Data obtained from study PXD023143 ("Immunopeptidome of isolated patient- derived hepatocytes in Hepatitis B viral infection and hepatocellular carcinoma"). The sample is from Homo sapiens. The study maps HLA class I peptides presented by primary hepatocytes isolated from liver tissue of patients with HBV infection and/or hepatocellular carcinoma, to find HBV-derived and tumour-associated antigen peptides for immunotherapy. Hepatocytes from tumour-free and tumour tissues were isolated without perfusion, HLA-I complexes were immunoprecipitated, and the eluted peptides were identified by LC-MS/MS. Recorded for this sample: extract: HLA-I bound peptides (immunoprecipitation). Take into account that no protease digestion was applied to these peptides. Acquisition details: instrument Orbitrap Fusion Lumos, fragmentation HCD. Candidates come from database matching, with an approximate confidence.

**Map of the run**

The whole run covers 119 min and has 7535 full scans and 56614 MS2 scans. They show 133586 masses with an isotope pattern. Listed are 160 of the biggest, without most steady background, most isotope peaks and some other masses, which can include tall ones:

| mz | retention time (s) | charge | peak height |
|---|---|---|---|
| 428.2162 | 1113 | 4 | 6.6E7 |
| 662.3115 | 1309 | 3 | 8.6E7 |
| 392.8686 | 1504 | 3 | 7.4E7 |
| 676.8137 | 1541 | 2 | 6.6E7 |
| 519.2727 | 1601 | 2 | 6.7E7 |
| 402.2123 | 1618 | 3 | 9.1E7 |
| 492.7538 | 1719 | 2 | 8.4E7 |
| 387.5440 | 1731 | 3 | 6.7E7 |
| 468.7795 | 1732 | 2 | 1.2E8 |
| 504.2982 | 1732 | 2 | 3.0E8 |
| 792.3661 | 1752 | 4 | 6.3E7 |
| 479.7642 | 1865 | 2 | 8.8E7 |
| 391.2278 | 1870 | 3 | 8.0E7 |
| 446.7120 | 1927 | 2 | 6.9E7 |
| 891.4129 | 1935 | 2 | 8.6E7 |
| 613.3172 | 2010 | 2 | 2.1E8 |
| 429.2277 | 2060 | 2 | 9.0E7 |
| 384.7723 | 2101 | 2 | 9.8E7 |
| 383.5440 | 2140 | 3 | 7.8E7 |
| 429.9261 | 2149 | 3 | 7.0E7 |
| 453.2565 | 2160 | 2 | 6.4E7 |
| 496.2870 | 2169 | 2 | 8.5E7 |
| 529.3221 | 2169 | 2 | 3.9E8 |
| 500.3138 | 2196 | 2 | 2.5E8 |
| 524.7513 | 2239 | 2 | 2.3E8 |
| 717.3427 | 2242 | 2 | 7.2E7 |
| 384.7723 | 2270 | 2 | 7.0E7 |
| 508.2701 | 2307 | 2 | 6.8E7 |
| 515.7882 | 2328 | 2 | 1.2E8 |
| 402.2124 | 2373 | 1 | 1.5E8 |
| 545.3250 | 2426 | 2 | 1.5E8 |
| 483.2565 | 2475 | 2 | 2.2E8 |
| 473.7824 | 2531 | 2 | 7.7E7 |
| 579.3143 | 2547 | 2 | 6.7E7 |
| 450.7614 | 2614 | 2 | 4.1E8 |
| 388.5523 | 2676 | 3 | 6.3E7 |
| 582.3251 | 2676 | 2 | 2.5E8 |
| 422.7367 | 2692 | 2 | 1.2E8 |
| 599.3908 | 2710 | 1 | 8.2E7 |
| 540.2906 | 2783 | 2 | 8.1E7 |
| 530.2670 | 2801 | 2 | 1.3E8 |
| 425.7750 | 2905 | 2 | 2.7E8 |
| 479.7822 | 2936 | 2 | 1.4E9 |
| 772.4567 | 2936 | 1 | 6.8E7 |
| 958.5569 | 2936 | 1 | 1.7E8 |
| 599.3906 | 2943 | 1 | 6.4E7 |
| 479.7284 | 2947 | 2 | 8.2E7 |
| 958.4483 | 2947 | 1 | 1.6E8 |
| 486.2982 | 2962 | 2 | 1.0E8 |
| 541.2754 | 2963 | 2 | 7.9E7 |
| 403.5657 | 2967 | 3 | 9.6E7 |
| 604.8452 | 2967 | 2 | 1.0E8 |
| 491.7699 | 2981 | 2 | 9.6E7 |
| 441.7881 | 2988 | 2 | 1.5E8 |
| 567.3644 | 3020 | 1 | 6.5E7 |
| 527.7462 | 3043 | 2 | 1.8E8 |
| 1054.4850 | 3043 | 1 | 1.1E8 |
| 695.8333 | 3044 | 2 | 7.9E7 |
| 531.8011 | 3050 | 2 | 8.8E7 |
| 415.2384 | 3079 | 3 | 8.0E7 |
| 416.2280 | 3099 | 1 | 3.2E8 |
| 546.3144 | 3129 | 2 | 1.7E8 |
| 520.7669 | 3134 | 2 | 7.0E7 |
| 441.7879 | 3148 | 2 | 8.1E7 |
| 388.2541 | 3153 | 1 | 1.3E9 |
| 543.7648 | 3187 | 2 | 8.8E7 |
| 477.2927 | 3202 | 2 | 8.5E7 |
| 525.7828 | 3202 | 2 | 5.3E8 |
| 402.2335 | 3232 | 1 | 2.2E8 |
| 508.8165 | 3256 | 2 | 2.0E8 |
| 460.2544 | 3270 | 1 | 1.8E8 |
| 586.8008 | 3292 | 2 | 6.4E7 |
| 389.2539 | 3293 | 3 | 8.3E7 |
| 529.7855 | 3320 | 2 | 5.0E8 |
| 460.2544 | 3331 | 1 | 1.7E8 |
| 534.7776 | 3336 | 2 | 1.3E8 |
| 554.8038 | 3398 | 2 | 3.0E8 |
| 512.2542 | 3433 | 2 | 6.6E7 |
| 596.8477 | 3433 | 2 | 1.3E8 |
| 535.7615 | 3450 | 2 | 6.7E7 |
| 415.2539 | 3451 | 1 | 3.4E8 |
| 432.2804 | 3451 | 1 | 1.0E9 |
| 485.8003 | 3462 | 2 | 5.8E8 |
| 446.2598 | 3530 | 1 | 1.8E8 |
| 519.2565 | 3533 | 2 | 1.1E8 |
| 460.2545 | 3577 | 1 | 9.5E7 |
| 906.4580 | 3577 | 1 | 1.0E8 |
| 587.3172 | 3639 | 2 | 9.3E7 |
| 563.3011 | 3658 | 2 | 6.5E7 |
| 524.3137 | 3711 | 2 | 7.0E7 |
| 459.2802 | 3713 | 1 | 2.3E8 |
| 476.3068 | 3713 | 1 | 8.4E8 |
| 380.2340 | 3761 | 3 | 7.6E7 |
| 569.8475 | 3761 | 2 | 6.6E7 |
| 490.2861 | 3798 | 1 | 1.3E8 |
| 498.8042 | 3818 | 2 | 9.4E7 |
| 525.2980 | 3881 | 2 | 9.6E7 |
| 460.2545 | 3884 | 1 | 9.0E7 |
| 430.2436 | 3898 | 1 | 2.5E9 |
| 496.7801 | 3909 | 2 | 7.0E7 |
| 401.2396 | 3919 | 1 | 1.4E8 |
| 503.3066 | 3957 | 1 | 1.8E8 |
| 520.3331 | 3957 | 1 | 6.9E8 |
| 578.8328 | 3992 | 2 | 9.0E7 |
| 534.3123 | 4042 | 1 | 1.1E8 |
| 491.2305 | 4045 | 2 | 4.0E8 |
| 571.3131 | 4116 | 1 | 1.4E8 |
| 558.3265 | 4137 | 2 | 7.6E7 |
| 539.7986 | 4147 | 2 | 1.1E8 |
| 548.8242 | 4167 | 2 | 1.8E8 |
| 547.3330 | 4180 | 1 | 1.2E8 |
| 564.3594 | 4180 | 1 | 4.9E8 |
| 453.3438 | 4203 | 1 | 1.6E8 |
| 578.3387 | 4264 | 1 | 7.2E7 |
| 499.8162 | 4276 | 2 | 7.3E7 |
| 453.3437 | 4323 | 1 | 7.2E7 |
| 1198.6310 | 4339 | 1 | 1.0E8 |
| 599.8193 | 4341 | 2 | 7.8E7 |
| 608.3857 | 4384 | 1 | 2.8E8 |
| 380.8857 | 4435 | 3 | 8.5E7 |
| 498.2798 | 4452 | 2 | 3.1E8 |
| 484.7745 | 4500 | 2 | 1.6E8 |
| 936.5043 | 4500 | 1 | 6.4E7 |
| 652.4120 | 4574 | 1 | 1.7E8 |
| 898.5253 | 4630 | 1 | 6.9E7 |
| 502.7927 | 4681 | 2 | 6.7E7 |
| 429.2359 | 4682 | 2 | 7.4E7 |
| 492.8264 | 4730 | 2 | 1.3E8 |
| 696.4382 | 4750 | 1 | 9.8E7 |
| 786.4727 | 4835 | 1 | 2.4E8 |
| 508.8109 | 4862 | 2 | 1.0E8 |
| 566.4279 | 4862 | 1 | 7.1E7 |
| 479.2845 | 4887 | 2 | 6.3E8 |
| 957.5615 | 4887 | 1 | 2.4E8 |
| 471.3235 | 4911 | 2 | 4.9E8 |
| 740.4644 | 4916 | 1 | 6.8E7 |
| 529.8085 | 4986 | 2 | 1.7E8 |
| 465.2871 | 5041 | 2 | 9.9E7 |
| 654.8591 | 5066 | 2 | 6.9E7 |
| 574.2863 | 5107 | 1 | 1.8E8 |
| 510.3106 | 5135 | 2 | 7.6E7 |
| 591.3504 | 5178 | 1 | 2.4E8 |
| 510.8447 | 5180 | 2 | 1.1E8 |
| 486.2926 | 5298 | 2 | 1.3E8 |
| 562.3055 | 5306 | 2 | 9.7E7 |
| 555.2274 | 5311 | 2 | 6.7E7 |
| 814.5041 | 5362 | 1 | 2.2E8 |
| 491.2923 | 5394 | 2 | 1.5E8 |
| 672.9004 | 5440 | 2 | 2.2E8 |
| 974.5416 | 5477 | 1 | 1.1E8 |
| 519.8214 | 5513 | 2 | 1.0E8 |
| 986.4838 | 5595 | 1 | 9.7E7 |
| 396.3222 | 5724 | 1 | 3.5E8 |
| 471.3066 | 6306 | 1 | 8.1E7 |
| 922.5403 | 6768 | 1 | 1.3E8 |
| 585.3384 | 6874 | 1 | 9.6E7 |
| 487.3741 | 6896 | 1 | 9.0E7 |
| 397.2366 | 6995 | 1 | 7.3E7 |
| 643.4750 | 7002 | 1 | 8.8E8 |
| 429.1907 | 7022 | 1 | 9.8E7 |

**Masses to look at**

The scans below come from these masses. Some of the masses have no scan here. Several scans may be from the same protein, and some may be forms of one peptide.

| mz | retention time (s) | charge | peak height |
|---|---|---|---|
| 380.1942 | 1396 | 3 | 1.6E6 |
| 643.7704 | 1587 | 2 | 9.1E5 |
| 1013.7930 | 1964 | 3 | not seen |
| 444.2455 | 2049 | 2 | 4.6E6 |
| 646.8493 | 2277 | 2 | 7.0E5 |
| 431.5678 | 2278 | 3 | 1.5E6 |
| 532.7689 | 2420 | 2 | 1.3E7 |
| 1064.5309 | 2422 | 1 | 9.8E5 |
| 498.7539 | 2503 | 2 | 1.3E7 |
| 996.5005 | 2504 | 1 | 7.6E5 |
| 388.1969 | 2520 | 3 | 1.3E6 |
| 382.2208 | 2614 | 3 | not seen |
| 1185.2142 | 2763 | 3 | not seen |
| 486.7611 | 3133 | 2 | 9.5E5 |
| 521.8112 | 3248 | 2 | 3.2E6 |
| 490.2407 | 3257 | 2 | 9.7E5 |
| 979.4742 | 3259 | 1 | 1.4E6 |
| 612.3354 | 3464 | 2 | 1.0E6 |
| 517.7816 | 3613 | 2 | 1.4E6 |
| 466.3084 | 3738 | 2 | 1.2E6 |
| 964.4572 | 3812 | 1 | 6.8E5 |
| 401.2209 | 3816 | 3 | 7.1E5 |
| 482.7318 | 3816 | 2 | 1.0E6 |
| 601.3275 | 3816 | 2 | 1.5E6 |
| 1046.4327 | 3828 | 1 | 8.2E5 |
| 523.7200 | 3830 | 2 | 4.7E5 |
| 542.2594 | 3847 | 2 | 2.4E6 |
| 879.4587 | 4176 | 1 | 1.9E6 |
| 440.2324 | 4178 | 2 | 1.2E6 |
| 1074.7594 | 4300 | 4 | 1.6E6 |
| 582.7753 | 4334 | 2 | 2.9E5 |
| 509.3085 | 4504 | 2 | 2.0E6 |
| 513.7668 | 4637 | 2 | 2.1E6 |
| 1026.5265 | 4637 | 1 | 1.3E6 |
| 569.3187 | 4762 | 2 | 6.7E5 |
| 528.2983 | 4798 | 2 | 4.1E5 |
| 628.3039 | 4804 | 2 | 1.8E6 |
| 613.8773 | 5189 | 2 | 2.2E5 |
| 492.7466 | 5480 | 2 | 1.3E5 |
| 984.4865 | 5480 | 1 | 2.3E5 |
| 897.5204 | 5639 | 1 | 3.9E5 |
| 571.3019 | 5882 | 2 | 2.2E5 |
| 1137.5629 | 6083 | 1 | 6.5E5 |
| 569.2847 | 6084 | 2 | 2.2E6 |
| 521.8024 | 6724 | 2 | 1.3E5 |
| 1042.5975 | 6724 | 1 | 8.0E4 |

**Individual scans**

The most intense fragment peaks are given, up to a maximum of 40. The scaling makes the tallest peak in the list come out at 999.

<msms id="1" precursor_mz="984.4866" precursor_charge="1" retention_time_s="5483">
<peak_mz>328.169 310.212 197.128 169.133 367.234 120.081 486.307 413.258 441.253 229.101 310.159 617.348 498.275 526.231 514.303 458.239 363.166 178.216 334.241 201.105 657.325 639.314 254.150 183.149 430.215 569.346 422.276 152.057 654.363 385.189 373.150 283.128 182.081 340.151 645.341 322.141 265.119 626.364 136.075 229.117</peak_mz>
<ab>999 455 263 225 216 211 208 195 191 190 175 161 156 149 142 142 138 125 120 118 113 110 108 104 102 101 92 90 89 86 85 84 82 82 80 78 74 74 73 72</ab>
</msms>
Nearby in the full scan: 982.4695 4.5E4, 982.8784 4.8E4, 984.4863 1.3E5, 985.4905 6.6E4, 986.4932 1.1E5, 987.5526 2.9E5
Fragment annotation: 182.08 (y1+ +Y), 283.13 (y2+ +T), 340.15 (y3+ +G), 657.33 (y6+ +LGF), 229.10 (b2+ +MP), 328.17 (b3+ +V), 441.25 (b4+ +L), 498.28 (b5+ +G), 645.34 (b6+ +F), 265.12 (y2-H2O+), 322.14 (y3-H2O+), 526.23 (y5-H2O+), 639.31 (y6-H2O+), 201.11 (a2+), 413.26 (a4+), 617.35 (a6+), 169.13 (internal PV-CO), 197.13 (internal PV), 310.21 (internal PVL), 363.17 (internal GFGT), 367.23 (internal PVLG), 514.30 (internal PVLGF), 120.08 (imm F), 136.08 (imm Y)
Candidates, best first:
1. MPVLGFGTY | very strong, 99%
Source protein: Aldo-keto reductase family 1 member C1 (AKR1C1, Q04828) (or a close relative)

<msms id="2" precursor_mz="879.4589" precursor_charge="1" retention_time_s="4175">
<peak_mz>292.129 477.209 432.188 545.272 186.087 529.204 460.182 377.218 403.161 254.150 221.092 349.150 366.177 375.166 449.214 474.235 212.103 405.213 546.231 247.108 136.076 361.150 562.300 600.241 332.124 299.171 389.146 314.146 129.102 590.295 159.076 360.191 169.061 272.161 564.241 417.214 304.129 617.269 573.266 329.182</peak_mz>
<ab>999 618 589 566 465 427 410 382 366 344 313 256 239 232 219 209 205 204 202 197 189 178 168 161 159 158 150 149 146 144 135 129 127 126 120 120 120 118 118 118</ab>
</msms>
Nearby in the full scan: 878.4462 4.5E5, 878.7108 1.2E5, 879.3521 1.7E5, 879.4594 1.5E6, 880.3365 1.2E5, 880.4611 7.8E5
Fragment annotation: 186.09 (b2+ +GQ), 349.15 (b3+ +Y), 477.21 (b5+ +GA), 590.30 (b6+ +I), 272.16 (y3-H2O+), 389.15 (b4-NH3+), 460.18 (b5-NH3+), 573.27 (b6-NH3+), 449.21 (a5+), 562.30 (a6+), 292.13 (internal YGA), 329.18 (internal GAIS), 405.21 (internal YGAI), 136.08 (imm Y)
Candidates, best first:
1. GQYGAISAL | very strong, 98%
Source protein: Vacuolar protein sorting-associated protein 8 homolog (VPS8, Q8N3P4)

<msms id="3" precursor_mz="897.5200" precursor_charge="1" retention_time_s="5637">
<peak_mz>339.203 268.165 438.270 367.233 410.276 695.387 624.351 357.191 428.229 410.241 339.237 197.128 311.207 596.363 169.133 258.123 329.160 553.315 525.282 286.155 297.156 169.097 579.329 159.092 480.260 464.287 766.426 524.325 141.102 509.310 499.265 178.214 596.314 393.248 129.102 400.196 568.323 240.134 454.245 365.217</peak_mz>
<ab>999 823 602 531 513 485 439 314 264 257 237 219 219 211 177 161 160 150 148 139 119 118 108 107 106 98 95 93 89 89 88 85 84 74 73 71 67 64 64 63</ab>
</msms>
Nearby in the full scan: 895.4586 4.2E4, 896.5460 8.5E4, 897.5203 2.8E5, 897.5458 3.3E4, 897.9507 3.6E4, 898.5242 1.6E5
Fragment annotation: 197.13 (b2+ +PV), 268.17 (b3+ +A), 367.23 (b4+ +V), 553.32 (b5+ +W), 624.35 (b6+ +A), 695.39 (b7+ +A), 169.13 (a2+), 339.24 (a4+), 329.16 (internal WAA), 357.19 (internal AVW), 428.23 (internal AVWA), 159.09 (imm W)
Candidates, best first:
1. PVAVWAALA | weak, 50%
2. APVAVWAAL | weak, 40%
More than one sequence is compatible with the scan.

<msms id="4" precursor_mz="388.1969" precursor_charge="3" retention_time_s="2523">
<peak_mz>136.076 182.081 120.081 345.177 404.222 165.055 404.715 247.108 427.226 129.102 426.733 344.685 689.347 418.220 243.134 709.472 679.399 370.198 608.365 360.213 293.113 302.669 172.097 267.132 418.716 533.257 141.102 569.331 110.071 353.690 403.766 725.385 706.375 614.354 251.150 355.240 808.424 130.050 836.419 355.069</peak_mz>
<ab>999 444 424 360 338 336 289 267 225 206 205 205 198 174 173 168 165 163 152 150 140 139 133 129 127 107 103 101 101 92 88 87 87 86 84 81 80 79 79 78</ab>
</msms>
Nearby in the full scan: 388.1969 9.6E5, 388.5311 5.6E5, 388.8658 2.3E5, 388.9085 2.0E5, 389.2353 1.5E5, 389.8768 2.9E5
Fragment annotation: 182.08 (y1+ +Y), 706.38 (b6+), 353.69 (b6++), 427.23 (b7++ +F), 293.11 (y2-NH3+), 533.26 (b4-NH3+), 267.13 (b4-NH3++), 689.35 (b6-NH3+), 344.69 (b6-H2O++), 345.18 (b6-NH3++), 836.42 (b7-NH3+), 418.22 (b7-H2O++), 418.72 (b7-NH3++), 110.07 (imm H), 120.08 (imm F), 136.08 (imm Y)
Candidates, best first:
1. QQHRVGFQY | strong, 90%
Source protein: YLP motif-containing protein 1 (YLPM1, P49750)

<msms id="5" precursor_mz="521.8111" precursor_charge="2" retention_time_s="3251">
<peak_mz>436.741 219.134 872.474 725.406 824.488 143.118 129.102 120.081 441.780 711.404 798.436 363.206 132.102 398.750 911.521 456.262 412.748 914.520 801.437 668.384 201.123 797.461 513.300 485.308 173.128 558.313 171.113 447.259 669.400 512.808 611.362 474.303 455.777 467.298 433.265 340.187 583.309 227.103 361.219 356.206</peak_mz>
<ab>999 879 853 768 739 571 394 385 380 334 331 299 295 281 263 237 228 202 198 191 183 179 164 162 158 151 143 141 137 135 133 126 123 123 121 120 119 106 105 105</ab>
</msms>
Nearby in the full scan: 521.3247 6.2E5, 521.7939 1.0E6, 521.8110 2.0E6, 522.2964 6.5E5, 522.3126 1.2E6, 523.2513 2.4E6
Fragment annotation: 132.10 (y1+ +L), 219.13 (y2+ +S), 558.31 (y5+ +PEL), 801.44 (y7+ +KD), 914.52 (y8+ +L), 485.31 (b4+), 711.40 (b6+ +PE), 356.21 (b6++), 824.49 (b7+ +L), 412.75 (b7++), 911.52 (b8+ +S), 456.26 (b8++), 201.12 (y2-H2O+), 467.30 (b4-H2O+), 447.26 (b8-H2O++), 512.81 (prec-H2O++), 513.30 (prec-NH3++), 340.19 (internal PEL)
Candidates, best first:
1. KLKDPELSL | very strong, 99%
Source protein: Vascular endothelial growth factor receptor 1 (FLT1, P17948)

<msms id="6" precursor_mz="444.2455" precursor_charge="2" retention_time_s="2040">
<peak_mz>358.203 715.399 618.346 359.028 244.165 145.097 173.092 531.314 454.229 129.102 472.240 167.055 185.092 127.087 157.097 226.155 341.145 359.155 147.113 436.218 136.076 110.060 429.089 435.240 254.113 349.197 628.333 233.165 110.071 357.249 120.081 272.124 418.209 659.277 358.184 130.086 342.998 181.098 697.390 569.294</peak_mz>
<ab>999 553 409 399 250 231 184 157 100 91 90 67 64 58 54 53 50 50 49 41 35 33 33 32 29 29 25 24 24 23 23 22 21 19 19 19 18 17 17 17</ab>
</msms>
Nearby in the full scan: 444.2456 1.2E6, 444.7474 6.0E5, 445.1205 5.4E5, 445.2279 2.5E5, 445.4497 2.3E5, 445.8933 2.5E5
Fragment annotation: 147.11 (y1+ +K), 244.17 (y2+ +P), 357.25 (y3+ +L), 531.31 (y5+ +SS), 618.35 (y6+ +S), 715.40 (y7+ +P), 358.20 (y7++), 173.09 (b2+ +AT), 129.10 (y1-H2O+), 130.09 (y1-NH3+), 226.16 (y2-H2O+), 697.39 (y7-H2O+), 349.20 (y7-H2O++), 145.10 (a2+), 435.24 (prec-H2O++), 157.10 (internal PS-CO), 185.09 (internal PS), 254.11 (internal PSS-H2O), 272.12 (internal PSS), 359.16 (internal PSSS), 472.24 (internal PSSSL), 569.29 (internal PSSSLP)
Candidates, best first:
1. ATPSSSLPK | very strong, 99%
Source protein: Nucleoprotein TPR (TPR, P12270)

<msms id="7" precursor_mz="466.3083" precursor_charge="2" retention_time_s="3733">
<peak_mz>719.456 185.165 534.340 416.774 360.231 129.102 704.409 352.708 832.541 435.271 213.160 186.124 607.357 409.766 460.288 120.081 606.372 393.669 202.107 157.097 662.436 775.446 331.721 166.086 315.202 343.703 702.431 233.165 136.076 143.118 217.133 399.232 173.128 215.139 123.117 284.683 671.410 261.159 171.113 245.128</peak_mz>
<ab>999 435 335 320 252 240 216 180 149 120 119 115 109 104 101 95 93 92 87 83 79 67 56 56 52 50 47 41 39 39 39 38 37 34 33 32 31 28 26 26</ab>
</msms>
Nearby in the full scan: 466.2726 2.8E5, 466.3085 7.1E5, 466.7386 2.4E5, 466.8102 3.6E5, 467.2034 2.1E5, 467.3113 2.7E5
Fragment annotation: 435.27 (y3+ +FRL), 534.34 (y4+ +V), 662.44 (y5+ +K), 331.72 (y5++), 719.46 (y6+ +G), 360.23 (y6++), 832.54 (y7+ +L), 416.77 (y7++), 213.16 (b2+ +VL), 702.43 (y6-NH3+), 185.17 (a2+), 143.12 (internal LG-CO), 171.11 (internal LG), 186.12 (internal GK), 120.08 (imm F)
Candidates, best first:
1. VLGKVFRL | very strong, 99%
Source protein: Hepatic sodium/bile acid cotransporter (SLC10A1, Q14973)

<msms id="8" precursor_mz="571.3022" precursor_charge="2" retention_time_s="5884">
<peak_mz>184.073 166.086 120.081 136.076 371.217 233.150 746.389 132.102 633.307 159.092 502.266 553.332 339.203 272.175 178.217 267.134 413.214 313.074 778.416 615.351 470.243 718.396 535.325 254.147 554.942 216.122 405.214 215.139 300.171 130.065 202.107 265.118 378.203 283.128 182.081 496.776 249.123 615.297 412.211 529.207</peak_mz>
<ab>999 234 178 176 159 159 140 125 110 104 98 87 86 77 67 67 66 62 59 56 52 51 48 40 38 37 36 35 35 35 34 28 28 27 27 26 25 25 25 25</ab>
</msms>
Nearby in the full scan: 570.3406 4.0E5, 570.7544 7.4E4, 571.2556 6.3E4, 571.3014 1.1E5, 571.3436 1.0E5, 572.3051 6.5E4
Fragment annotation: 132.10 (y1+ +L), 233.15 (y2+ +T), 470.24 (b4+), 633.31 (b5+ +Y), 746.39 (b6+ +I), 215.14 (y2-H2O+), 378.20 (y3-H2O+), 615.30 (b5-H2O+), 718.40 (a6+), 339.20 (internal PLQ), 405.21 (internal LQY), 502.27 (internal PLQY), 615.35 (internal PLQYI), 778.42 (internal PLQYIY), 136.08 (imm Y)
Candidates, best first:
1. MPLQYIYTL | very strong, 99%
Source protein: GEM-interacting protein (GMIP, Q9P107)

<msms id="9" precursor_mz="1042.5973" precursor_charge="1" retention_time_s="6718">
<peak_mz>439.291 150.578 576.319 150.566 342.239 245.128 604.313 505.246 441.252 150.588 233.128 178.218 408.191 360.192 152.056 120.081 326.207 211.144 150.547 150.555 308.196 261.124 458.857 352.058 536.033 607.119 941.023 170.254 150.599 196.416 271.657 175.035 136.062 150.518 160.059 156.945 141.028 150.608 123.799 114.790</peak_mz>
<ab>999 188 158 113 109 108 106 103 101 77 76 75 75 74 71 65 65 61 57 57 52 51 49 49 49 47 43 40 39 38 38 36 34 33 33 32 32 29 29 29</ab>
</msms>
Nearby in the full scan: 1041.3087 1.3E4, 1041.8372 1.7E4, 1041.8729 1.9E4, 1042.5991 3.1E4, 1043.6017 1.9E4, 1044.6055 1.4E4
Fragment annotation: 342.24 (y3+ +PLL), 439.29 (y4+ +P), 261.12 (b2+ +YP), 408.19 (b3+ +F), 505.25 (b4+ +P), 604.31 (b5+ +V), 233.13 (a2+), 576.32 (a5+), 211.14 (internal PL), 245.13 (internal PF), 308.20 (internal PPL), 441.25 (internal PFPV), 120.08 (imm F)
Candidates, best first:
1. YPFPVPPLL | very strong, 99%
Source protein: Double-stranded RNA-binding protein Staufen homolog 1 (STAU1, O95793)

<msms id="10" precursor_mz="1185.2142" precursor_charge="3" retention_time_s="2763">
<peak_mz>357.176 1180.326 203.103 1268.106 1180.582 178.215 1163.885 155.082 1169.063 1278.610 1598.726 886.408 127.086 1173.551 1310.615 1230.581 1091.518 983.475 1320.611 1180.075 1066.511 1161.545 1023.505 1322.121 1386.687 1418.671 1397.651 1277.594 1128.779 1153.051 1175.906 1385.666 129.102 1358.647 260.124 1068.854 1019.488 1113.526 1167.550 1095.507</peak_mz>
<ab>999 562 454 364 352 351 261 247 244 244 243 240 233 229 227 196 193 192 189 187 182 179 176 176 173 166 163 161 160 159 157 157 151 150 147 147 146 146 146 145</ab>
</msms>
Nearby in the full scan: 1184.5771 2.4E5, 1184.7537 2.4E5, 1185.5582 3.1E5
Fragment annotation: none made
Candidates, best first: unknown

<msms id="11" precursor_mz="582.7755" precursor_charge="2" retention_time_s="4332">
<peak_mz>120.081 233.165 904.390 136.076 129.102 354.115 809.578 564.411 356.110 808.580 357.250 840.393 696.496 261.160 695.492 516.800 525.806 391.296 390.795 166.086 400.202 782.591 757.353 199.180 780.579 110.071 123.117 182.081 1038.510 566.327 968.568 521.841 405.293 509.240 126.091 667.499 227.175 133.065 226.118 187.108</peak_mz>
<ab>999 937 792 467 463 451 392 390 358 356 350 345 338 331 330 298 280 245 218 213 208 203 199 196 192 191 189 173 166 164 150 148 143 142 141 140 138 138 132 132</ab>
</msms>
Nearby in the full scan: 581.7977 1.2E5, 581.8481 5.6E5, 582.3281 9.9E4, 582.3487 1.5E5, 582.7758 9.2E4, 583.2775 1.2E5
Fragment annotation: 400.20 (y3+ +HMI), 757.35 (y6+ +EEV), 904.39 (y7+ +M[Oxidation]), 509.24 (y8++ +L), 261.16 (b2+ +FL), 840.39 (y7-CH4SO+), 233.17 (a2+), 110.07 (imm H), 120.08 (imm F)
Candidates, best first:
1. FLM[Oxidation]EEVHMI | very strong, 99%
Source protein: ATP-binding cassette sub-family C member 5 (ABCC5, O15440)

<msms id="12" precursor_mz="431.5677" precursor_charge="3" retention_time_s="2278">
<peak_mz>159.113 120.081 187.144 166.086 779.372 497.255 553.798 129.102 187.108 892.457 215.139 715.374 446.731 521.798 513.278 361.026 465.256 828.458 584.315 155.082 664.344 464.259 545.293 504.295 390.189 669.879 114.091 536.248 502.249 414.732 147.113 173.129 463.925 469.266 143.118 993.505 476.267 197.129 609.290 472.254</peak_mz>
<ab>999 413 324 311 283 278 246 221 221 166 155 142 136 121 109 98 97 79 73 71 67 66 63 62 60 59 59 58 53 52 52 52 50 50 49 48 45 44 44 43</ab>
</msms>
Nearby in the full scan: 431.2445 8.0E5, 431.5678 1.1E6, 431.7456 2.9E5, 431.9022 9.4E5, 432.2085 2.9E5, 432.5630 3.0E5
Fragment annotation: 147.11 (y1+ +K), 536.25 (y4+ +M[Oxidation]QN), 664.34 (y5+ +K), 779.37 (y6+ +D), 390.19 (y6++), 892.46 (y7+ +I), 446.73 (y7++), 993.51 (y8+ +T), 497.26 (y8++), 553.80 (y9++ +L), 187.11 (b2+ +SV), 129.10 (y1-H2O+), 472.25 (y4-CH4SO+), 715.37 (y6-CH4SO+), 828.46 (y7-CH4SO+), 414.73 (y7-CH4SO++), 465.26 (y8-CH4SO++), 521.80 (y9-CH4SO++), 159.11 (a2+), 187.14 (internal LT-CO), 197.13 (internal LT-H2O), 215.14 (internal LT)
Candidates, best first:
1. SVLTIDKM[Oxidation]QNK | very strong, 99%
Source protein: Vascular endothelial growth factor receptor 1 (FLT1, P17948)

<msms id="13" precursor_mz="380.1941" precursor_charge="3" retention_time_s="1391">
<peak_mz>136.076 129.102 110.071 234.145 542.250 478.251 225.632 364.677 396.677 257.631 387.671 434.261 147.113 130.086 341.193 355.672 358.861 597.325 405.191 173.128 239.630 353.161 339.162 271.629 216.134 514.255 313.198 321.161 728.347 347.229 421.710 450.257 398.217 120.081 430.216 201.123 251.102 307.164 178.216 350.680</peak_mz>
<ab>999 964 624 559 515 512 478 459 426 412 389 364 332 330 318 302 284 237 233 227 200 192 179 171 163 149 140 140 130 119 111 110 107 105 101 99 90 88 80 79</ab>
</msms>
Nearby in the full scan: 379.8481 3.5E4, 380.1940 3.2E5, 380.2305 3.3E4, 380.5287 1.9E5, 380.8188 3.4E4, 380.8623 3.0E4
Fragment annotation: 147.11 (y1+ +K), 234.15 (y2+ +S), 347.23 (y3+ +I), 434.26 (y4+ +S), 597.33 (y5+ +Y), 405.19 (b3+ +RTM[Oxidation]), 542.25 (b4+ +H), 271.63 (b4++), 353.16 (b5++ +Y), 396.68 (b6++ +S), 129.10 (y1-H2O+), 130.09 (y1-NH3+), 216.13 (y2-H2O+), 341.19 (b3-CH4SO+), 478.25 (b4-CH4SO+), 728.35 (b6-CH4SO+), 387.67 (b6-H2O++), 514.26 (a4+), 358.86 (prec-CH4SO+++), 173.13 (internal SI-CO), 201.12 (internal SI), 251.10 (internal YS), 110.07 (imm H), 136.08 (imm Y)
Candidates, best first:
1. RTM[Oxidation]HYSISK | very strong, 99%
Source protein: Vascular endothelial growth factor receptor 1 (FLT1, P17948)

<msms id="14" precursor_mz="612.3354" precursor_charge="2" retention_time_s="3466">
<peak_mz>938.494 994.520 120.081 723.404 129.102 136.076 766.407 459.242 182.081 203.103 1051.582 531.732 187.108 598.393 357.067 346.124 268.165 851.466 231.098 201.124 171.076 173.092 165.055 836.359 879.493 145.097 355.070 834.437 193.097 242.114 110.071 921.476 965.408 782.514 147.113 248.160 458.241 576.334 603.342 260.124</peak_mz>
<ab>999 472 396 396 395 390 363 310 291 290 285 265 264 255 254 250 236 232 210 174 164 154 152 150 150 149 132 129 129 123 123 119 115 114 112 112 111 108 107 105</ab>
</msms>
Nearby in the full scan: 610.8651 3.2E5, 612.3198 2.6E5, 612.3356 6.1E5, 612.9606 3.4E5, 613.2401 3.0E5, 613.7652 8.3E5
Fragment annotation: 147.11 (y1+ +K), 248.16 (y2+ +T), 576.33 (y5+ +NTL), 723.40 (y6+ +F), 851.47 (y7+ +Q), 938.49 (y8+ +S), 1051.58 (y9+ +I), 173.09 (b2+ +AT), 129.10 (y1-H2O+), 834.44 (y7-NH3+), 921.48 (y8-NH3+), 268.17 (b3-H2O+), 145.10 (a2+), 120.08 (imm F)
Candidates, best first:
1. ATISQFNTLTK | very strong, 99%
Source protein: Ral guanine nucleotide dissociation stimulator-like 1 (RGL1, Q9NZL6)

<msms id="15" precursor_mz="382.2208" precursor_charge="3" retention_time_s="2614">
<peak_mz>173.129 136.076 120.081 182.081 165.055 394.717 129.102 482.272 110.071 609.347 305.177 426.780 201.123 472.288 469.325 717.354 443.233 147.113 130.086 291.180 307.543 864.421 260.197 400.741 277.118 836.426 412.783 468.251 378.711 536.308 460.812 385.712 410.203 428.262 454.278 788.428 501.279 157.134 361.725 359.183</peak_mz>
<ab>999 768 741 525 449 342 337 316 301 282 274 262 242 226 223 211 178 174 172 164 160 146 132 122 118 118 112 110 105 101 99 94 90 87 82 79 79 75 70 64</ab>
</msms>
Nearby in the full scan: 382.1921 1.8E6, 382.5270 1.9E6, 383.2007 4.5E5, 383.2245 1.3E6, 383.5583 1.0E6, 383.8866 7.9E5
Fragment annotation: 147.11 (y1+ +K), 260.20 (y2+ +L), 536.31 (y4+ +FE), 472.29 (b4+), 609.35 (b5+ +H), 305.18 (b5++), 378.71 (b6++ +F), 443.23 (b7++ +E), 129.10 (y1-H2O+), 130.09 (y1-NH3+), 454.28 (b4-H2O+), 110.07 (imm H), 120.08 (imm F)
Candidates, best first:
1. RITTHFELK | very strong, 99%
Source protein: GTP:AMP phosphotransferase AK3, mitochondrial (AK3, Q9UIJ7)

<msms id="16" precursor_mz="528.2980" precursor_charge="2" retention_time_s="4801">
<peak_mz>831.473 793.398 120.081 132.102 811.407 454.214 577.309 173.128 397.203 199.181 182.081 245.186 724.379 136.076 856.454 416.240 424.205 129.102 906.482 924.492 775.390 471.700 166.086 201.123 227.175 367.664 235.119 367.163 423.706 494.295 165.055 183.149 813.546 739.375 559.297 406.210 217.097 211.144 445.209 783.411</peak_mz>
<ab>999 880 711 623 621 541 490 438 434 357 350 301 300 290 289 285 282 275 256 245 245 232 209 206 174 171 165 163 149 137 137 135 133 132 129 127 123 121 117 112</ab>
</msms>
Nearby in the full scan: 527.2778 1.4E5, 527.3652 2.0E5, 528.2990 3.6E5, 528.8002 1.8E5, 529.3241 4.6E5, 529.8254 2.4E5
Fragment annotation: 132.10 (y1+ +L), 245.19 (y2+ +L), 235.12 (b2+ +HP), 577.31 (b5+ +ITQ), 724.38 (b6+ +F), 811.41 (b7+ +S), 406.21 (b7++), 924.49 (b8+ +L), 227.18 (y2-H2O+), 559.30 (b5-H2O+), 793.40 (b7-H2O+), 397.20 (b7-H2O++), 906.48 (b8-H2O+), 783.41 (a7+), 173.13 (internal SL-CO), 183.15 (internal PI-CO), 201.12 (internal SL), 211.14 (internal PI), 120.08 (imm F)
Candidates, best first:
1. HPITQFSLL | very strong, 99%
Source protein: Vacuolar protein sorting-associated protein 8 homolog (VPS8, Q8N3P4)

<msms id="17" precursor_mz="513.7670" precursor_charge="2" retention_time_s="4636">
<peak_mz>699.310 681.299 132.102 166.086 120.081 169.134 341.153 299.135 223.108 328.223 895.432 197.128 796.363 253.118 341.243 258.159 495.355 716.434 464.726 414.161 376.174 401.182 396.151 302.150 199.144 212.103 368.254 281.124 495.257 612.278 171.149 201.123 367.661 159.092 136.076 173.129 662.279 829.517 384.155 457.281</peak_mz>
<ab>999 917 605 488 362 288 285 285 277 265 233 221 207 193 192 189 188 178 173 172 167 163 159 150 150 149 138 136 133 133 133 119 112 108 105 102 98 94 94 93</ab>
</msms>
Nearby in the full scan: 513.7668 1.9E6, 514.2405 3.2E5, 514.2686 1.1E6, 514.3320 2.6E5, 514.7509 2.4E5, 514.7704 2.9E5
Fragment annotation: 132.10 (y1+ +L), 328.22 (y3+ +PV), 401.18 (b3+ +WVD), 612.28 (b5+ +PN), 699.31 (b6+ +S), 796.36 (b7+ +P), 895.43 (b8+ +V), 681.30 (b6-H2O+), 258.16 (a2+), 169.13 (internal PV-CO), 197.13 (internal PV), 212.10 (internal PN), 281.12 (internal PNS-H2O), 299.14 (internal PNS), 414.16 (internal DPNS), 495.26 (internal PNSPV), 159.09 (imm W)
Candidates, best first:
1. WVDPNSPVL | very strong, 99%
Source protein: Aldo-keto reductase family 1 member C1 (AKR1C1, Q04828) (or a close relative)

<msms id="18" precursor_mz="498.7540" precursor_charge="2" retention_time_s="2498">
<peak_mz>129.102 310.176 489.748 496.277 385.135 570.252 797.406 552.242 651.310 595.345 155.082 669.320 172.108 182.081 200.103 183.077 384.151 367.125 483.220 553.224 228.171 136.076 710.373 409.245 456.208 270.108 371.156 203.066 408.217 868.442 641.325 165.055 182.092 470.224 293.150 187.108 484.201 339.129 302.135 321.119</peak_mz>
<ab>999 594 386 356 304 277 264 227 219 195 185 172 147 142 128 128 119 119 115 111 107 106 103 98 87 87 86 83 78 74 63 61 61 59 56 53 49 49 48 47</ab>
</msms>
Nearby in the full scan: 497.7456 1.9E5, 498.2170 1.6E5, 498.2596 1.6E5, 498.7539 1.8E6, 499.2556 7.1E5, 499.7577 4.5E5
Fragment annotation: 182.08 (y1+ +Y), 310.18 (y2+ +K), 409.25 (y3+ +V), 496.28 (y4+ +S), 595.35 (y5+ +V), 710.37 (y6+ +D), 797.41 (y7+ +S), 868.44 (y8+ +A), 200.10 (b2+ +QA), 408.22 (b8++), 293.15 (y2-NH3+), 182.09 (b2-H2O+), 183.08 (b2-NH3+), 270.11 (b3-NH3+), 384.15 (b4-H2O+), 385.14 (b4-NH3+), 483.22 (b5-H2O+), 484.20 (b5-NH3+), 570.25 (b6-H2O+), 669.32 (b7-H2O+), 172.11 (a2+), 489.75 (prec-H2O++), 187.11 (internal VS), 203.07 (internal SD), 228.17 (internal VK), 302.14 (internal SDV), 136.08 (imm Y)
Candidates, best first:
1. QASDVSVKY | very strong, 99%
Source protein: Nucleoprotein TPR (TPR, P12270)

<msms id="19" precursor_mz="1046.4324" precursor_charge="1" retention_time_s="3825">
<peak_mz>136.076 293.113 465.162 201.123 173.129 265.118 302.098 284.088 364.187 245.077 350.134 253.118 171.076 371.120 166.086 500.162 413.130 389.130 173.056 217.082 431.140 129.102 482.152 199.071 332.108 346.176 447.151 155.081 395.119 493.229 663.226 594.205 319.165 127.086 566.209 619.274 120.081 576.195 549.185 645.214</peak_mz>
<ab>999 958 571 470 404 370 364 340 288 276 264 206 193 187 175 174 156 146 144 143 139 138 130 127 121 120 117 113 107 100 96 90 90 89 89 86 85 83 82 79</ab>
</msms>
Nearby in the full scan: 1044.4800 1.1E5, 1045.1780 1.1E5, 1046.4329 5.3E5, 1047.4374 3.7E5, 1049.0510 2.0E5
Fragment annotation: 166.09 (y1+ +F), 253.12 (y2+ +S), 201.12 (b2+ +SI), 364.19 (b3+ +Y), 493.23 (b4+ +E), 173.13 (a2+), 284.09 (internal EGD-H2O), 302.10 (internal EGD), 332.11 (internal DES), 350.13 (internal YEG), 389.13 (internal GDES), 431.14 (internal EGDE), 465.16 (internal YEGD), 120.08 (imm F), 136.08 (imm Y)
Candidates, best first:
1. SIYEGDESF | very strong, 98%
Source protein: RWD domain-containing protein 4 (RWDD4, Q6NW29)

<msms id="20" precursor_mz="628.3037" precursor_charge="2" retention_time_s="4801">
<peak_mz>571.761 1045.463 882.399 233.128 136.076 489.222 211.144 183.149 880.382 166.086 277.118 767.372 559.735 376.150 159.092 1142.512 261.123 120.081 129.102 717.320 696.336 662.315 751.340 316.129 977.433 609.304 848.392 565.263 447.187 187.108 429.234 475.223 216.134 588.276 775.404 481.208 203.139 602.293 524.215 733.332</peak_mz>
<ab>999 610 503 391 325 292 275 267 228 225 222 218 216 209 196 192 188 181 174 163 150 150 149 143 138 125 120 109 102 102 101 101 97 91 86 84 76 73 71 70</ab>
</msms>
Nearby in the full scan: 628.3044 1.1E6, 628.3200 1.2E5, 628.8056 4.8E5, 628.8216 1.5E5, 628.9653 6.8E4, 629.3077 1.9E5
Fragment annotation: 166.09 (y1+ +F), 481.21 (y3+ +WE), 609.30 (y4+ +K), 696.34 (y5+ +S), 767.37 (y6+ +A), 882.40 (y7+ +D), 1045.46 (y8+ +Y), 1142.51 (y9+ +P), 571.76 (y9++), 211.14 (b2+ +LP), 775.40 (b7+), 277.12 (y2-H2O+), 183.15 (a2+), 216.13 (internal SK), 233.13 (internal PY-CO), 261.12 (internal PY), 316.13 (internal WE), 376.15 (internal PYD), 447.19 (internal PYDA), 662.32 (internal PYDASK), 120.08 (imm F), 136.08 (imm Y), 159.09 (imm W)
Candidates, best first:
1. LPYDASKWEF | very strong, 99%
Source protein: Vascular endothelial growth factor receptor 1 (FLT1, P17948) (or a close relative)

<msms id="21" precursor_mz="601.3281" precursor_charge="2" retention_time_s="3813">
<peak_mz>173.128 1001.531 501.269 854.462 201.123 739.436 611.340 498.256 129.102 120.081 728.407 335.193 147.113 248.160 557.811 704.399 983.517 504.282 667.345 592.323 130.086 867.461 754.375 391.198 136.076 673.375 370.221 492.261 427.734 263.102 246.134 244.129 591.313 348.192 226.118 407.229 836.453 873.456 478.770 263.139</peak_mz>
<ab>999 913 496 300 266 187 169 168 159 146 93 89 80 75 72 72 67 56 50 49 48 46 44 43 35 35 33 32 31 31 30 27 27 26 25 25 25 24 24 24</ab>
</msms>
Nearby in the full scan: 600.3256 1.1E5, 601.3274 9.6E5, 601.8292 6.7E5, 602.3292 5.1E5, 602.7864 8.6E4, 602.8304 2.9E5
Fragment annotation: 147.11 (y1+ +K), 248.16 (y2+ +T), 335.19 (y3+ +S), 498.26 (y4+ +Y), 611.34 (y5+ +I), 739.44 (y6+ +K), 370.22 (y6++), 854.46 (y7+ +D), 427.73 (y7++), 1001.53 (y8+ +F), 501.27 (y8++), 557.81 (y9++ +I), 201.12 (b2+ +SI), 348.19 (b3+ +F), 591.31 (b5+ +DK), 704.40 (b6+ +I), 867.46 (b7+ +Y), 129.10 (y1-H2O+), 130.09 (y1-NH3+), 836.45 (y7-H2O+), 983.52 (y8-H2O+), 492.26 (y8-H2O++), 173.13 (a2+), 592.32 (prec-H2O++), 244.13 (internal DK), 263.10 (internal FD), 391.20 (internal FDK), 504.28 (internal IFDK), 120.08 (imm F), 136.08 (imm Y)
Candidates, best first:
1. SIFDKIYSTK | very strong, 99%
Source protein: Vascular endothelial growth factor receptor 1 (FLT1, P17948)

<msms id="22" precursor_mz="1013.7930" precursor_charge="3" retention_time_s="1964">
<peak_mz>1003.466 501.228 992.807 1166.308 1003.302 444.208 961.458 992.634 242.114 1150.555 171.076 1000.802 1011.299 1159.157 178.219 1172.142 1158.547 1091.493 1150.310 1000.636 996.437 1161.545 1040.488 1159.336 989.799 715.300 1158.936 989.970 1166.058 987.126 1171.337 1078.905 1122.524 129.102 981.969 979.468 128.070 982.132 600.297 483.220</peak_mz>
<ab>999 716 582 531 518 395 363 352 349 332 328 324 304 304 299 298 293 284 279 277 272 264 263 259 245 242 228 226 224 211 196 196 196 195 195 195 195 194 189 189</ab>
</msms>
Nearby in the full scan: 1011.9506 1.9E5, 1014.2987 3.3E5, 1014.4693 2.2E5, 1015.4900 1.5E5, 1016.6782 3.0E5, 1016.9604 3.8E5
Fragment annotation: none made
Candidates, best first: no reliable match

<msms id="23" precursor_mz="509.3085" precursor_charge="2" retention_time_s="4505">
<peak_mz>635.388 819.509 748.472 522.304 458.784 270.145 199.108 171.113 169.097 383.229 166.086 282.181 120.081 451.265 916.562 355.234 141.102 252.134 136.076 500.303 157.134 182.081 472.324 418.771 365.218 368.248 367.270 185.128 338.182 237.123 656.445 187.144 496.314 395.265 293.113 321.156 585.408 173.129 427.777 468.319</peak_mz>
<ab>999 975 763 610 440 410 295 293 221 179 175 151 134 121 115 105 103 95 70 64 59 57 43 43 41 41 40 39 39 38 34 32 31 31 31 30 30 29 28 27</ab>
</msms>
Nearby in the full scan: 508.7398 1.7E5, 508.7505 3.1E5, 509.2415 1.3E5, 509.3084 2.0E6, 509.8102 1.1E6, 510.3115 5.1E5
Fragment annotation: 182.08 (y1+ +Y), 338.18 (y2+ +R), 451.27 (y3+ +L), 522.30 (y4+ +A), 635.39 (y5+ +I), 748.47 (y6+ +L), 819.51 (y7+ +A), 916.56 (y8+ +P), 458.78 (y8++), 199.11 (b2+ +TP), 270.15 (b3+ +A), 383.23 (b4+ +L), 496.31 (b5+ +I), 418.77 (b8++ +ALR), 321.16 (y2-NH3+), 252.13 (b3-H2O+), 365.22 (b4-H2O+), 171.11 (a2+), 355.23 (a4+), 468.32 (a5+), 500.30 (prec-H2O++), 141.10 (internal PA-CO), 157.13 (internal AL-CO), 169.10 (internal PA), 185.13 (internal AL), 282.18 (internal PAL), 395.27 (internal PALI), 136.08 (imm Y)
Candidates, best first:
1. TPALIALRY | very strong, 99%
Source protein: Aldo-keto reductase family 1 member C1 (AKR1C1, Q04828) (or a close relative)

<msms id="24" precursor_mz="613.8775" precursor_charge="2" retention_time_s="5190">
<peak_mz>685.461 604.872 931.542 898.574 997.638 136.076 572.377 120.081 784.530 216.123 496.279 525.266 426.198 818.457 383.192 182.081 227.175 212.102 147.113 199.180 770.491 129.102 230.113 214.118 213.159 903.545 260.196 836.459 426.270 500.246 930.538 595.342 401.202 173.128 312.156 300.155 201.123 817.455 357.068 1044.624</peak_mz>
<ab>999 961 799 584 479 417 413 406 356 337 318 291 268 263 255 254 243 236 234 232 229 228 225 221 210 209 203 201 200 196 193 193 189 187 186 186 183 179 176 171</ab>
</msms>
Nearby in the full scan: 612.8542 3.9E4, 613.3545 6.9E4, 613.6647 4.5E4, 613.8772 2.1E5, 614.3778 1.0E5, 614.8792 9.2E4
Fragment annotation: 147.11 (y1+ +K), 260.20 (y2+ +L), 572.38 (y5+ +AQI), 685.46 (y6+ +L), 784.53 (y7+ +V), 898.57 (y8+ +N), 997.64 (y9+ +V), 230.11 (b2+ +QT), 129.10 (y1-H2O+), 212.10 (b2-H2O+), 312.16 (b3-NH3+), 426.20 (b4-NH3+), 525.27 (b5-NH3+), 836.46 (b8-H2O+), 604.87 (prec-H2O++), 173.13 (internal TV-CO), 199.18 (internal IL-CO), 201.12 (internal TV), 213.16 (internal VL), 214.12 (internal VN), 227.18 (internal IL), 426.27 (internal VNVL)
Candidates, best first:
1. QTVNVLAQILK | very strong, 99%
Source protein: General transcription factor IIF subunit 1 (GTF2F1, P35269)

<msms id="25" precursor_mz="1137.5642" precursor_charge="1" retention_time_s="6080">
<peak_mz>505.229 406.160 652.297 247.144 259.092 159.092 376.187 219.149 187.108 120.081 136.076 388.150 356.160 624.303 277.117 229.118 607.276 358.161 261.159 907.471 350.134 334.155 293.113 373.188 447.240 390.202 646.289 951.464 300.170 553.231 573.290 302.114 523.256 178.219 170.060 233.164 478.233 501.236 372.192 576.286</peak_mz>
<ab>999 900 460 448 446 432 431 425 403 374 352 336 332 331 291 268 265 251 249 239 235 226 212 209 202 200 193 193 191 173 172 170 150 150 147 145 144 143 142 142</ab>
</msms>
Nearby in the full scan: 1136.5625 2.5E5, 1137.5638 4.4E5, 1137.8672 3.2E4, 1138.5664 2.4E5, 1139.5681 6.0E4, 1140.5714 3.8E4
Fragment annotation: 187.11 (y2+ +PA), 373.19 (y3+ +W), 247.14 (b2+ +FV), 376.19 (b3+ +E), 505.23 (b4+ +E), 652.30 (b5+ +F), 951.46 (b7+ +IW), 219.15 (a2+), 624.30 (a5+), 358.16 (internal VEE), 372.19 (internal EFI-H2O), 388.15 (internal EEF-H2O), 390.20 (internal EFI), 406.16 (internal EEF), 447.24 (internal FIW), 576.29 (internal EFIW), 120.08 (imm F), 159.09 (imm W)
Candidates, best first:
1. FVEEFIWPA | very strong, 99%
Source protein: Argininosuccinate synthase (ASS1, P00966)

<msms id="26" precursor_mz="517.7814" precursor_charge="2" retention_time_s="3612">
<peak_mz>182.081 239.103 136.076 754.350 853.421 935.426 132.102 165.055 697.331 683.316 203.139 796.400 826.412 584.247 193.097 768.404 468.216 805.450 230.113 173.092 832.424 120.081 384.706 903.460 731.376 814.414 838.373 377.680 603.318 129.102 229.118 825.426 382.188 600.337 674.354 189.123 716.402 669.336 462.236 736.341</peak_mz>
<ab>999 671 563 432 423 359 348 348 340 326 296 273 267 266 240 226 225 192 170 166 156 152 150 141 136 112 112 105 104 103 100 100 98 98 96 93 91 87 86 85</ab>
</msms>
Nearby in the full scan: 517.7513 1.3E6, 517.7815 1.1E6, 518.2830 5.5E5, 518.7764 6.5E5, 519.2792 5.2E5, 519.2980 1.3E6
Fragment annotation: 132.10 (y1+ +L), 203.14 (y2+ +A), 805.45 (y7+), 230.11 (b2+ +TQ), 600.34 (b5+ +KEL), 731.38 (b6+ +M), 832.42 (b7+ +T), 903.46 (b8+ +A), 814.41 (b7-H2O+)
Candidates, best first:
1. TQKELMTAL | very strong, 99%
Source protein: Period circadian protein homolog 1 (PER1, O15534)
Probably co-isolated: VPFHSDLGY, charge 2, m/z 517.75; its peaks: 182.08 (y1+), 239.10 (y2+), 683.32 (b6+), 796.40 (b7+), 838.37 (y7+), 853.42 (b8+), 935.43 (y8+)

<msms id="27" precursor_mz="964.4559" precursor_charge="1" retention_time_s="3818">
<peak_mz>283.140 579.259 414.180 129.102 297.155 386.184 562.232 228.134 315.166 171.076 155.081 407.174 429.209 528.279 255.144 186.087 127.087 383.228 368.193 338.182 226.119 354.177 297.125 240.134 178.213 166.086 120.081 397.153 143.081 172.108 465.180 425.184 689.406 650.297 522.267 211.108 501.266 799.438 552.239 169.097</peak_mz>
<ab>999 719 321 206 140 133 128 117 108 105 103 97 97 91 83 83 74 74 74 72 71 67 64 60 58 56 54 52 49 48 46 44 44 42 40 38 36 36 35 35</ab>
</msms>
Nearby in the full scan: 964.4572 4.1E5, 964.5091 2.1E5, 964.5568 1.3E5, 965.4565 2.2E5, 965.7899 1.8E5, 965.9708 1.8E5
Fragment annotation: 166.09 (y1+ +F), 297.13 (y2+ +M), 425.18 (y3+ +Q), 579.26 (y5+ +PG), 650.30 (y6+ +A), 228.13 (b2+ +VQ), 315.17 (b3+ +S), 407.17 (y3-H2O+), 465.18 (y4-NH3+), 562.23 (y5-NH3+), 368.19 (b4-H2O+), 522.27 (b6-H2O+), 226.12 (internal APG), 283.14 (internal PGQ), 354.18 (internal APGQ), 414.18 (internal PGQM), 120.08 (imm F)
Candidates, best first:
1. VQSAPGQMF | very strong, 99%
Source protein: Galectin-9 (LGALS9, O00182)

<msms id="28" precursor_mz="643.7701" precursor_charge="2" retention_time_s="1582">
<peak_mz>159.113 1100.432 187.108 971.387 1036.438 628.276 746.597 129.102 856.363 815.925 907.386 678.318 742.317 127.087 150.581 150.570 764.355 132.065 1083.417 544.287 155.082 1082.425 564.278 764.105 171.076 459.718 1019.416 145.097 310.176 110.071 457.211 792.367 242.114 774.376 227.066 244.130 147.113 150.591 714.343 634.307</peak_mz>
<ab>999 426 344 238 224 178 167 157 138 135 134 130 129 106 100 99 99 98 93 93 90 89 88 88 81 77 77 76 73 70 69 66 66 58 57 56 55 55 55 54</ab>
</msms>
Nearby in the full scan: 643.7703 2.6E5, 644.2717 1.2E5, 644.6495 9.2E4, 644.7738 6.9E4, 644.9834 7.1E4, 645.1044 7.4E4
Fragment annotation: 147.11 (y1+ +K), 310.18 (y2+ +Y), 457.21 (y3+ +M[Oxidation]), 628.28 (y5+ +GN), 742.32 (y6+ +N), 856.36 (y7+ +N), 971.39 (y8+ +D), 1100.43 (y9+ +E), 187.11 (b2+ +SV), 129.10 (y1-H2O+), 564.28 (y5-CH4SO+), 678.32 (y6-CH4SO+), 792.37 (y7-CH4SO+), 907.39 (y8-CH4SO+), 1036.44 (y9-CH4SO+), 1082.43 (y9-H2O+), 159.11 (a2+)
Candidates, best first:
1. SVEDNNGNM[Oxidation]YK | very strong, 99%
Source protein: Ral guanine nucleotide dissociation stimulator-like 1 (RGL1, Q9NZL6)

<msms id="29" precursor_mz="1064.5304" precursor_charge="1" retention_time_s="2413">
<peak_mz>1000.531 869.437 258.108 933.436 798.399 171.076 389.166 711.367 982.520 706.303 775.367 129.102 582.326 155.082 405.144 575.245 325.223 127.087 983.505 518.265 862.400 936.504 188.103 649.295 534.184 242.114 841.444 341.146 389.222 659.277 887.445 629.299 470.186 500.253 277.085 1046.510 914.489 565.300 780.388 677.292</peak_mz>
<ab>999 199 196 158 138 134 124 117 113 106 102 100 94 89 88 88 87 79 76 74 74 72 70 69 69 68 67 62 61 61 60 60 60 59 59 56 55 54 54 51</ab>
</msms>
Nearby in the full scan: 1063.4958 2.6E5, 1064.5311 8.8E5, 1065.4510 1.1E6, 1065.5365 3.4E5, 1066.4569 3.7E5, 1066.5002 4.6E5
Fragment annotation: 389.22 (b3+ +KLM[Oxidation]), 518.27 (b4+ +E), 775.37 (b6+ +QE), 862.40 (b7+ +S), 933.44 (b8+ +A), 325.22 (b3-CH4SO+), 500.25 (b4-H2O+), 582.33 (b5-CH4SO+), 629.30 (b5-NH3+), 711.37 (b6-CH4SO+), 798.40 (b7-CH4SO+), 869.44 (b8-CH4SO+), 1000.53 (prec-CH4SO+), 1046.51 (prec-H2O+)
Candidates, best first:
1. KLM[Oxidation]EQESAL | very strong, 99%
Source protein: C-type lectin domain family 4 member G (CLEC4G, Q6UXB4)

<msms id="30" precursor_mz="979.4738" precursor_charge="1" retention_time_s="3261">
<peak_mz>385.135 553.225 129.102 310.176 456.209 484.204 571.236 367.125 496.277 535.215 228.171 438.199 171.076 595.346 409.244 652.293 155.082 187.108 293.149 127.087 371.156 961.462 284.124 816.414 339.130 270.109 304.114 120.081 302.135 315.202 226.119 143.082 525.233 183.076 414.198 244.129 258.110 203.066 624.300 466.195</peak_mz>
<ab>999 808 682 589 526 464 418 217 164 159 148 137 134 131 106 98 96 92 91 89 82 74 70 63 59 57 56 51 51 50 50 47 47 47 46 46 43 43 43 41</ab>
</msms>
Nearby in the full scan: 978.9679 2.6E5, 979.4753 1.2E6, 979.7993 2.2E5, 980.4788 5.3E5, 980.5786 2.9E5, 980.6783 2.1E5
Against scan 18, this peptide measures about 17.03 Da lighter. The peaks in common include that scan's y2+, y3+, y4+ and y5+. Moved by the same mass: scan 18's b2+ to 183.08.
Fragment annotation: 310.18 (y2+ +KY), 409.24 (y3+ +V), 496.28 (y4+ +S), 595.35 (y5+ +V), 183.08 (b2+ +[Gln->pyro-Glu]-QA), 270.11 (b3+ +S), 385.14 (b4+ +D), 484.20 (b5+ +V), 571.24 (b6+ +S), 367.13 (b4-H2O+), 466.20 (b5-H2O+), 553.23 (b6-H2O+), 652.29 (b7-H2O+), 155.08 (a2+), 456.21 (a5+), 961.46 (prec-H2O+), 187.11 (internal VS), 203.07 (internal SD), 228.17 (internal VK), 284.12 (internal SDV-H2O), 302.14 (internal SDV), 315.20 (internal SVK)
Candidates, best first:
1. [Gln->pyro-Glu]-QASDVSVKY | very strong, 99%
Source protein: Nucleoprotein TPR (TPR, P12270)

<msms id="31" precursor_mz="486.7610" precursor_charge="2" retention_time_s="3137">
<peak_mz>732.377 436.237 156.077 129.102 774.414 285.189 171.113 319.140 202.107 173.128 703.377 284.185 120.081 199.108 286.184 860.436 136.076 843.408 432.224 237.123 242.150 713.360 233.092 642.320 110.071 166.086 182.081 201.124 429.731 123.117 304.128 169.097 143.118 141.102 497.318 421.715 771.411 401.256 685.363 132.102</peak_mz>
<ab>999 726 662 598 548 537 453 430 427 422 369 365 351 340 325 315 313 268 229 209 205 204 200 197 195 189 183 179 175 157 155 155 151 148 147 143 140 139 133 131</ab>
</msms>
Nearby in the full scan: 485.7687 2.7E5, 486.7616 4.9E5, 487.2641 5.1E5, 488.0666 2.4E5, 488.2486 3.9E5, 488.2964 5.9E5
Fragment annotation: 156.08 (y1+ +H), 319.14 (y2+ +Y), 432.22 (y3+ +L), 703.38 (y6+ +GTI), 774.41 (y7+ +A), 436.24 (y8++ +P), 199.11 (b2+ +TP), 685.36 (y6-H2O+), 171.11 (a2+), 242.15 (a3+), 110.07 (imm H), 136.08 (imm Y)
Candidates, best first:
1. TPAGTILYH | very strong, 99%
Source protein: Argininosuccinate synthase (ASS1, P00966)

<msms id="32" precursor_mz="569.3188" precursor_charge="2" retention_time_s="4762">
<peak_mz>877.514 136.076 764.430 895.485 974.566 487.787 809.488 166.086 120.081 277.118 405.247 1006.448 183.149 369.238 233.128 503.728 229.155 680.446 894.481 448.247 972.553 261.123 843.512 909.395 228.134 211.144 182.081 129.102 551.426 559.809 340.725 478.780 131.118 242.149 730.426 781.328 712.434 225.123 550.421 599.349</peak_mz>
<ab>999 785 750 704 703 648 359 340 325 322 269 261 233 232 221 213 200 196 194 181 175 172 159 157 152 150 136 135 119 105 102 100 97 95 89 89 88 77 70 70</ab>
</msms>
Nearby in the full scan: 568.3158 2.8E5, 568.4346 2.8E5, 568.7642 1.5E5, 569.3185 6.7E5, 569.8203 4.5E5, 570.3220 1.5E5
Fragment annotation: 166.09 (y1+ +F), 764.43 (y6+), 877.51 (y7+ +I), 974.57 (y8+ +P), 487.79 (y8++), 261.12 (b2+ +YP), 730.43 (b6+), 843.51 (b7+ +I), 972.55 (b8+ +E), 277.12 (y2-H2O+), 478.78 (y8-H2O++), 233.13 (a2+), 183.15 (internal PI-CO), 211.14 (internal PI), 680.45 (internal PITRVI), 120.08 (imm F), 136.08 (imm Y)
Candidates, best first:
1. YPITRVIEF | very strong, 99%
Source protein: Interleukin-1 receptor type 1 (IL1R1, P14778)

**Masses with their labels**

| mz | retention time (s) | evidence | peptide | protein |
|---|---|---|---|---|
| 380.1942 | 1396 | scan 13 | RTM[Oxidation]HYSISK | FLT1 |
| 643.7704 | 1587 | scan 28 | SVEDNNGNM[Oxidation]YK | RGL1 |
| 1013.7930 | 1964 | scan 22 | unlabelled | - |
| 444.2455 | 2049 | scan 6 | ATPSSSLPK | TPR |
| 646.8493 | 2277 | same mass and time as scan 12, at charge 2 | SVLTIDKM[Oxidation]QNK | FLT1 |
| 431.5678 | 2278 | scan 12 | SVLTIDKM[Oxidation]QNK | FLT1 |
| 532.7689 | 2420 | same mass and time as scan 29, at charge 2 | KLM[Oxidation]EQESAL | CLEC4G |
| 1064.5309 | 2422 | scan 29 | KLM[Oxidation]EQESAL | CLEC4G |
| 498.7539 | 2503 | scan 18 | QASDVSVKY | TPR |
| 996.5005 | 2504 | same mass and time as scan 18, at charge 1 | QASDVSVKY | TPR |
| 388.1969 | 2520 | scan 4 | QQHRVGFQY | YLPM1 |
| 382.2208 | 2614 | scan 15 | RITTHFELK | AK3 |
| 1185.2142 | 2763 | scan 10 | unlabelled | - |
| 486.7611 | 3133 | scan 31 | TPAGTILYH | ASS1 |
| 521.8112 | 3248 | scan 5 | KLKDPELSL | FLT1 |
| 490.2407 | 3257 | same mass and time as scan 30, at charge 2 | [Gln->pyro-Glu]-QASDVSVKY | TPR |
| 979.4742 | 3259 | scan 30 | [Gln->pyro-Glu]-QASDVSVKY | TPR |
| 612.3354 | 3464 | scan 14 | ATISQFNTLTK | RGL1 |
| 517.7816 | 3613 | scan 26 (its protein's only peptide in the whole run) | TQKELMTAL | PER1 (rests on one peptide) |
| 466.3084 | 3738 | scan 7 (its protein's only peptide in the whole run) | VLGKVFRL | SLC10A1 (rests on one peptide) |
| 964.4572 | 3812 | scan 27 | VQSAPGQMF | LGALS9 |
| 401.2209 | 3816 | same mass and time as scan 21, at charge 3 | SIFDKIYSTK | FLT1 |
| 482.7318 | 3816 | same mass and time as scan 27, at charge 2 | VQSAPGQMF | LGALS9 |
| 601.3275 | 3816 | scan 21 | SIFDKIYSTK | FLT1 |
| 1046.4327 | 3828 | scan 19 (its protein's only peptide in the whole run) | SIYEGDESF | RWDD4 (rests on one peptide) |
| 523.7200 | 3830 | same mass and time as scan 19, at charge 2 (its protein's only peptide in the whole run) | SIYEGDESF | RWDD4 (rests on one peptide) |
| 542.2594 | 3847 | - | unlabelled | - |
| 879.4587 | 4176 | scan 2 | GQYGAISAL | VPS8 |
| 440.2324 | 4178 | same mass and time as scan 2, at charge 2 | GQYGAISAL | VPS8 |
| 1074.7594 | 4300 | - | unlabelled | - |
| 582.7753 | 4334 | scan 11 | FLM[Oxidation]EEVHMI | ABCC5 |
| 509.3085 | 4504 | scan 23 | TPALIALRY | AKR1C1 (or a close relative) |
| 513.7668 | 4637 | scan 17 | WVDPNSPVL | AKR1C1 (or a close relative) |
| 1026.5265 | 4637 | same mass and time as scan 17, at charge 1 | WVDPNSPVL | AKR1C1 (or a close relative) |
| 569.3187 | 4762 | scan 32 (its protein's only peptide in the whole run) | YPITRVIEF | IL1R1 (rests on one peptide) |
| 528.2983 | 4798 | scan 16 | HPITQFSLL | VPS8 |
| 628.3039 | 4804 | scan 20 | LPYDASKWEF | FLT1 (or a close relative) |
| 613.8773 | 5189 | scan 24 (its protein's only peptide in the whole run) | QTVNVLAQILK | GTF2F1 (rests on one peptide) |
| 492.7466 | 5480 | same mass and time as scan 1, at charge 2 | MPVLGFGTY | AKR1C1 (or a close relative) |
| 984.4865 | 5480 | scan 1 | MPVLGFGTY | AKR1C1 (or a close relative) |
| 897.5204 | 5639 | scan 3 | PVAVWAALA (uncertain) | - |
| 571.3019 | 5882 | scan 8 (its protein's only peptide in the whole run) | MPLQYIYTL | GMIP (rests on one peptide) |
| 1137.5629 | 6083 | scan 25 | FVEEFIWPA | ASS1 |
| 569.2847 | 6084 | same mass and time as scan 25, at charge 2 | FVEEFIWPA | ASS1 |
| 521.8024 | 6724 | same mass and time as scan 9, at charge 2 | YPFPVPPLL | STAU1 |
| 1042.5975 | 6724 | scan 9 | YPFPVPPLL | STAU1 |

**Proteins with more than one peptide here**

- Scans 1, 17 and 23: 3 peptides of Aldo-keto reductase family 1 member C1 (AKR1C1, Q04828). These scans cover residues 16-24, 227-235 and 251-259 of its 323 residues. Each could also come from a close relative.
- Scans 2 and 16: 2 peptides of Vacuolar protein sorting-associated protein 8 homolog (VPS8, Q8N3P4). These scans cover residues 197-205 and 310-318 of its 1428 residues.
- Scans 5, 12, 13, 20 and 21: 5 peptides of Vascular endothelial growth factor receptor 1 (FLT1, P17948). These scans cover residues 28-36, 294-304, 598-606, 813-822 and 1070-1079 of its 1338 residues. 1 of the peptides could also come from a close relative.
- Scans 6, 18 and 30: 2 peptides of Nucleoprotein TPR (TPR, P12270). These scans cover residues 170-178 and 1821-1829 of its 2363 residues.
- Scans 14 and 28: 2 peptides of Ral guanine nucleotide dissociation stimulator-like 1 (RGL1, Q9NZL6). These scans cover residues 278-288 and 655-665 of its 768 residues.
- Scans 25 and 31: 2 peptides of Argininosuccinate synthase (ASS1, P00966). These scans cover residues 68-76 and 284-292 of its 412 residues.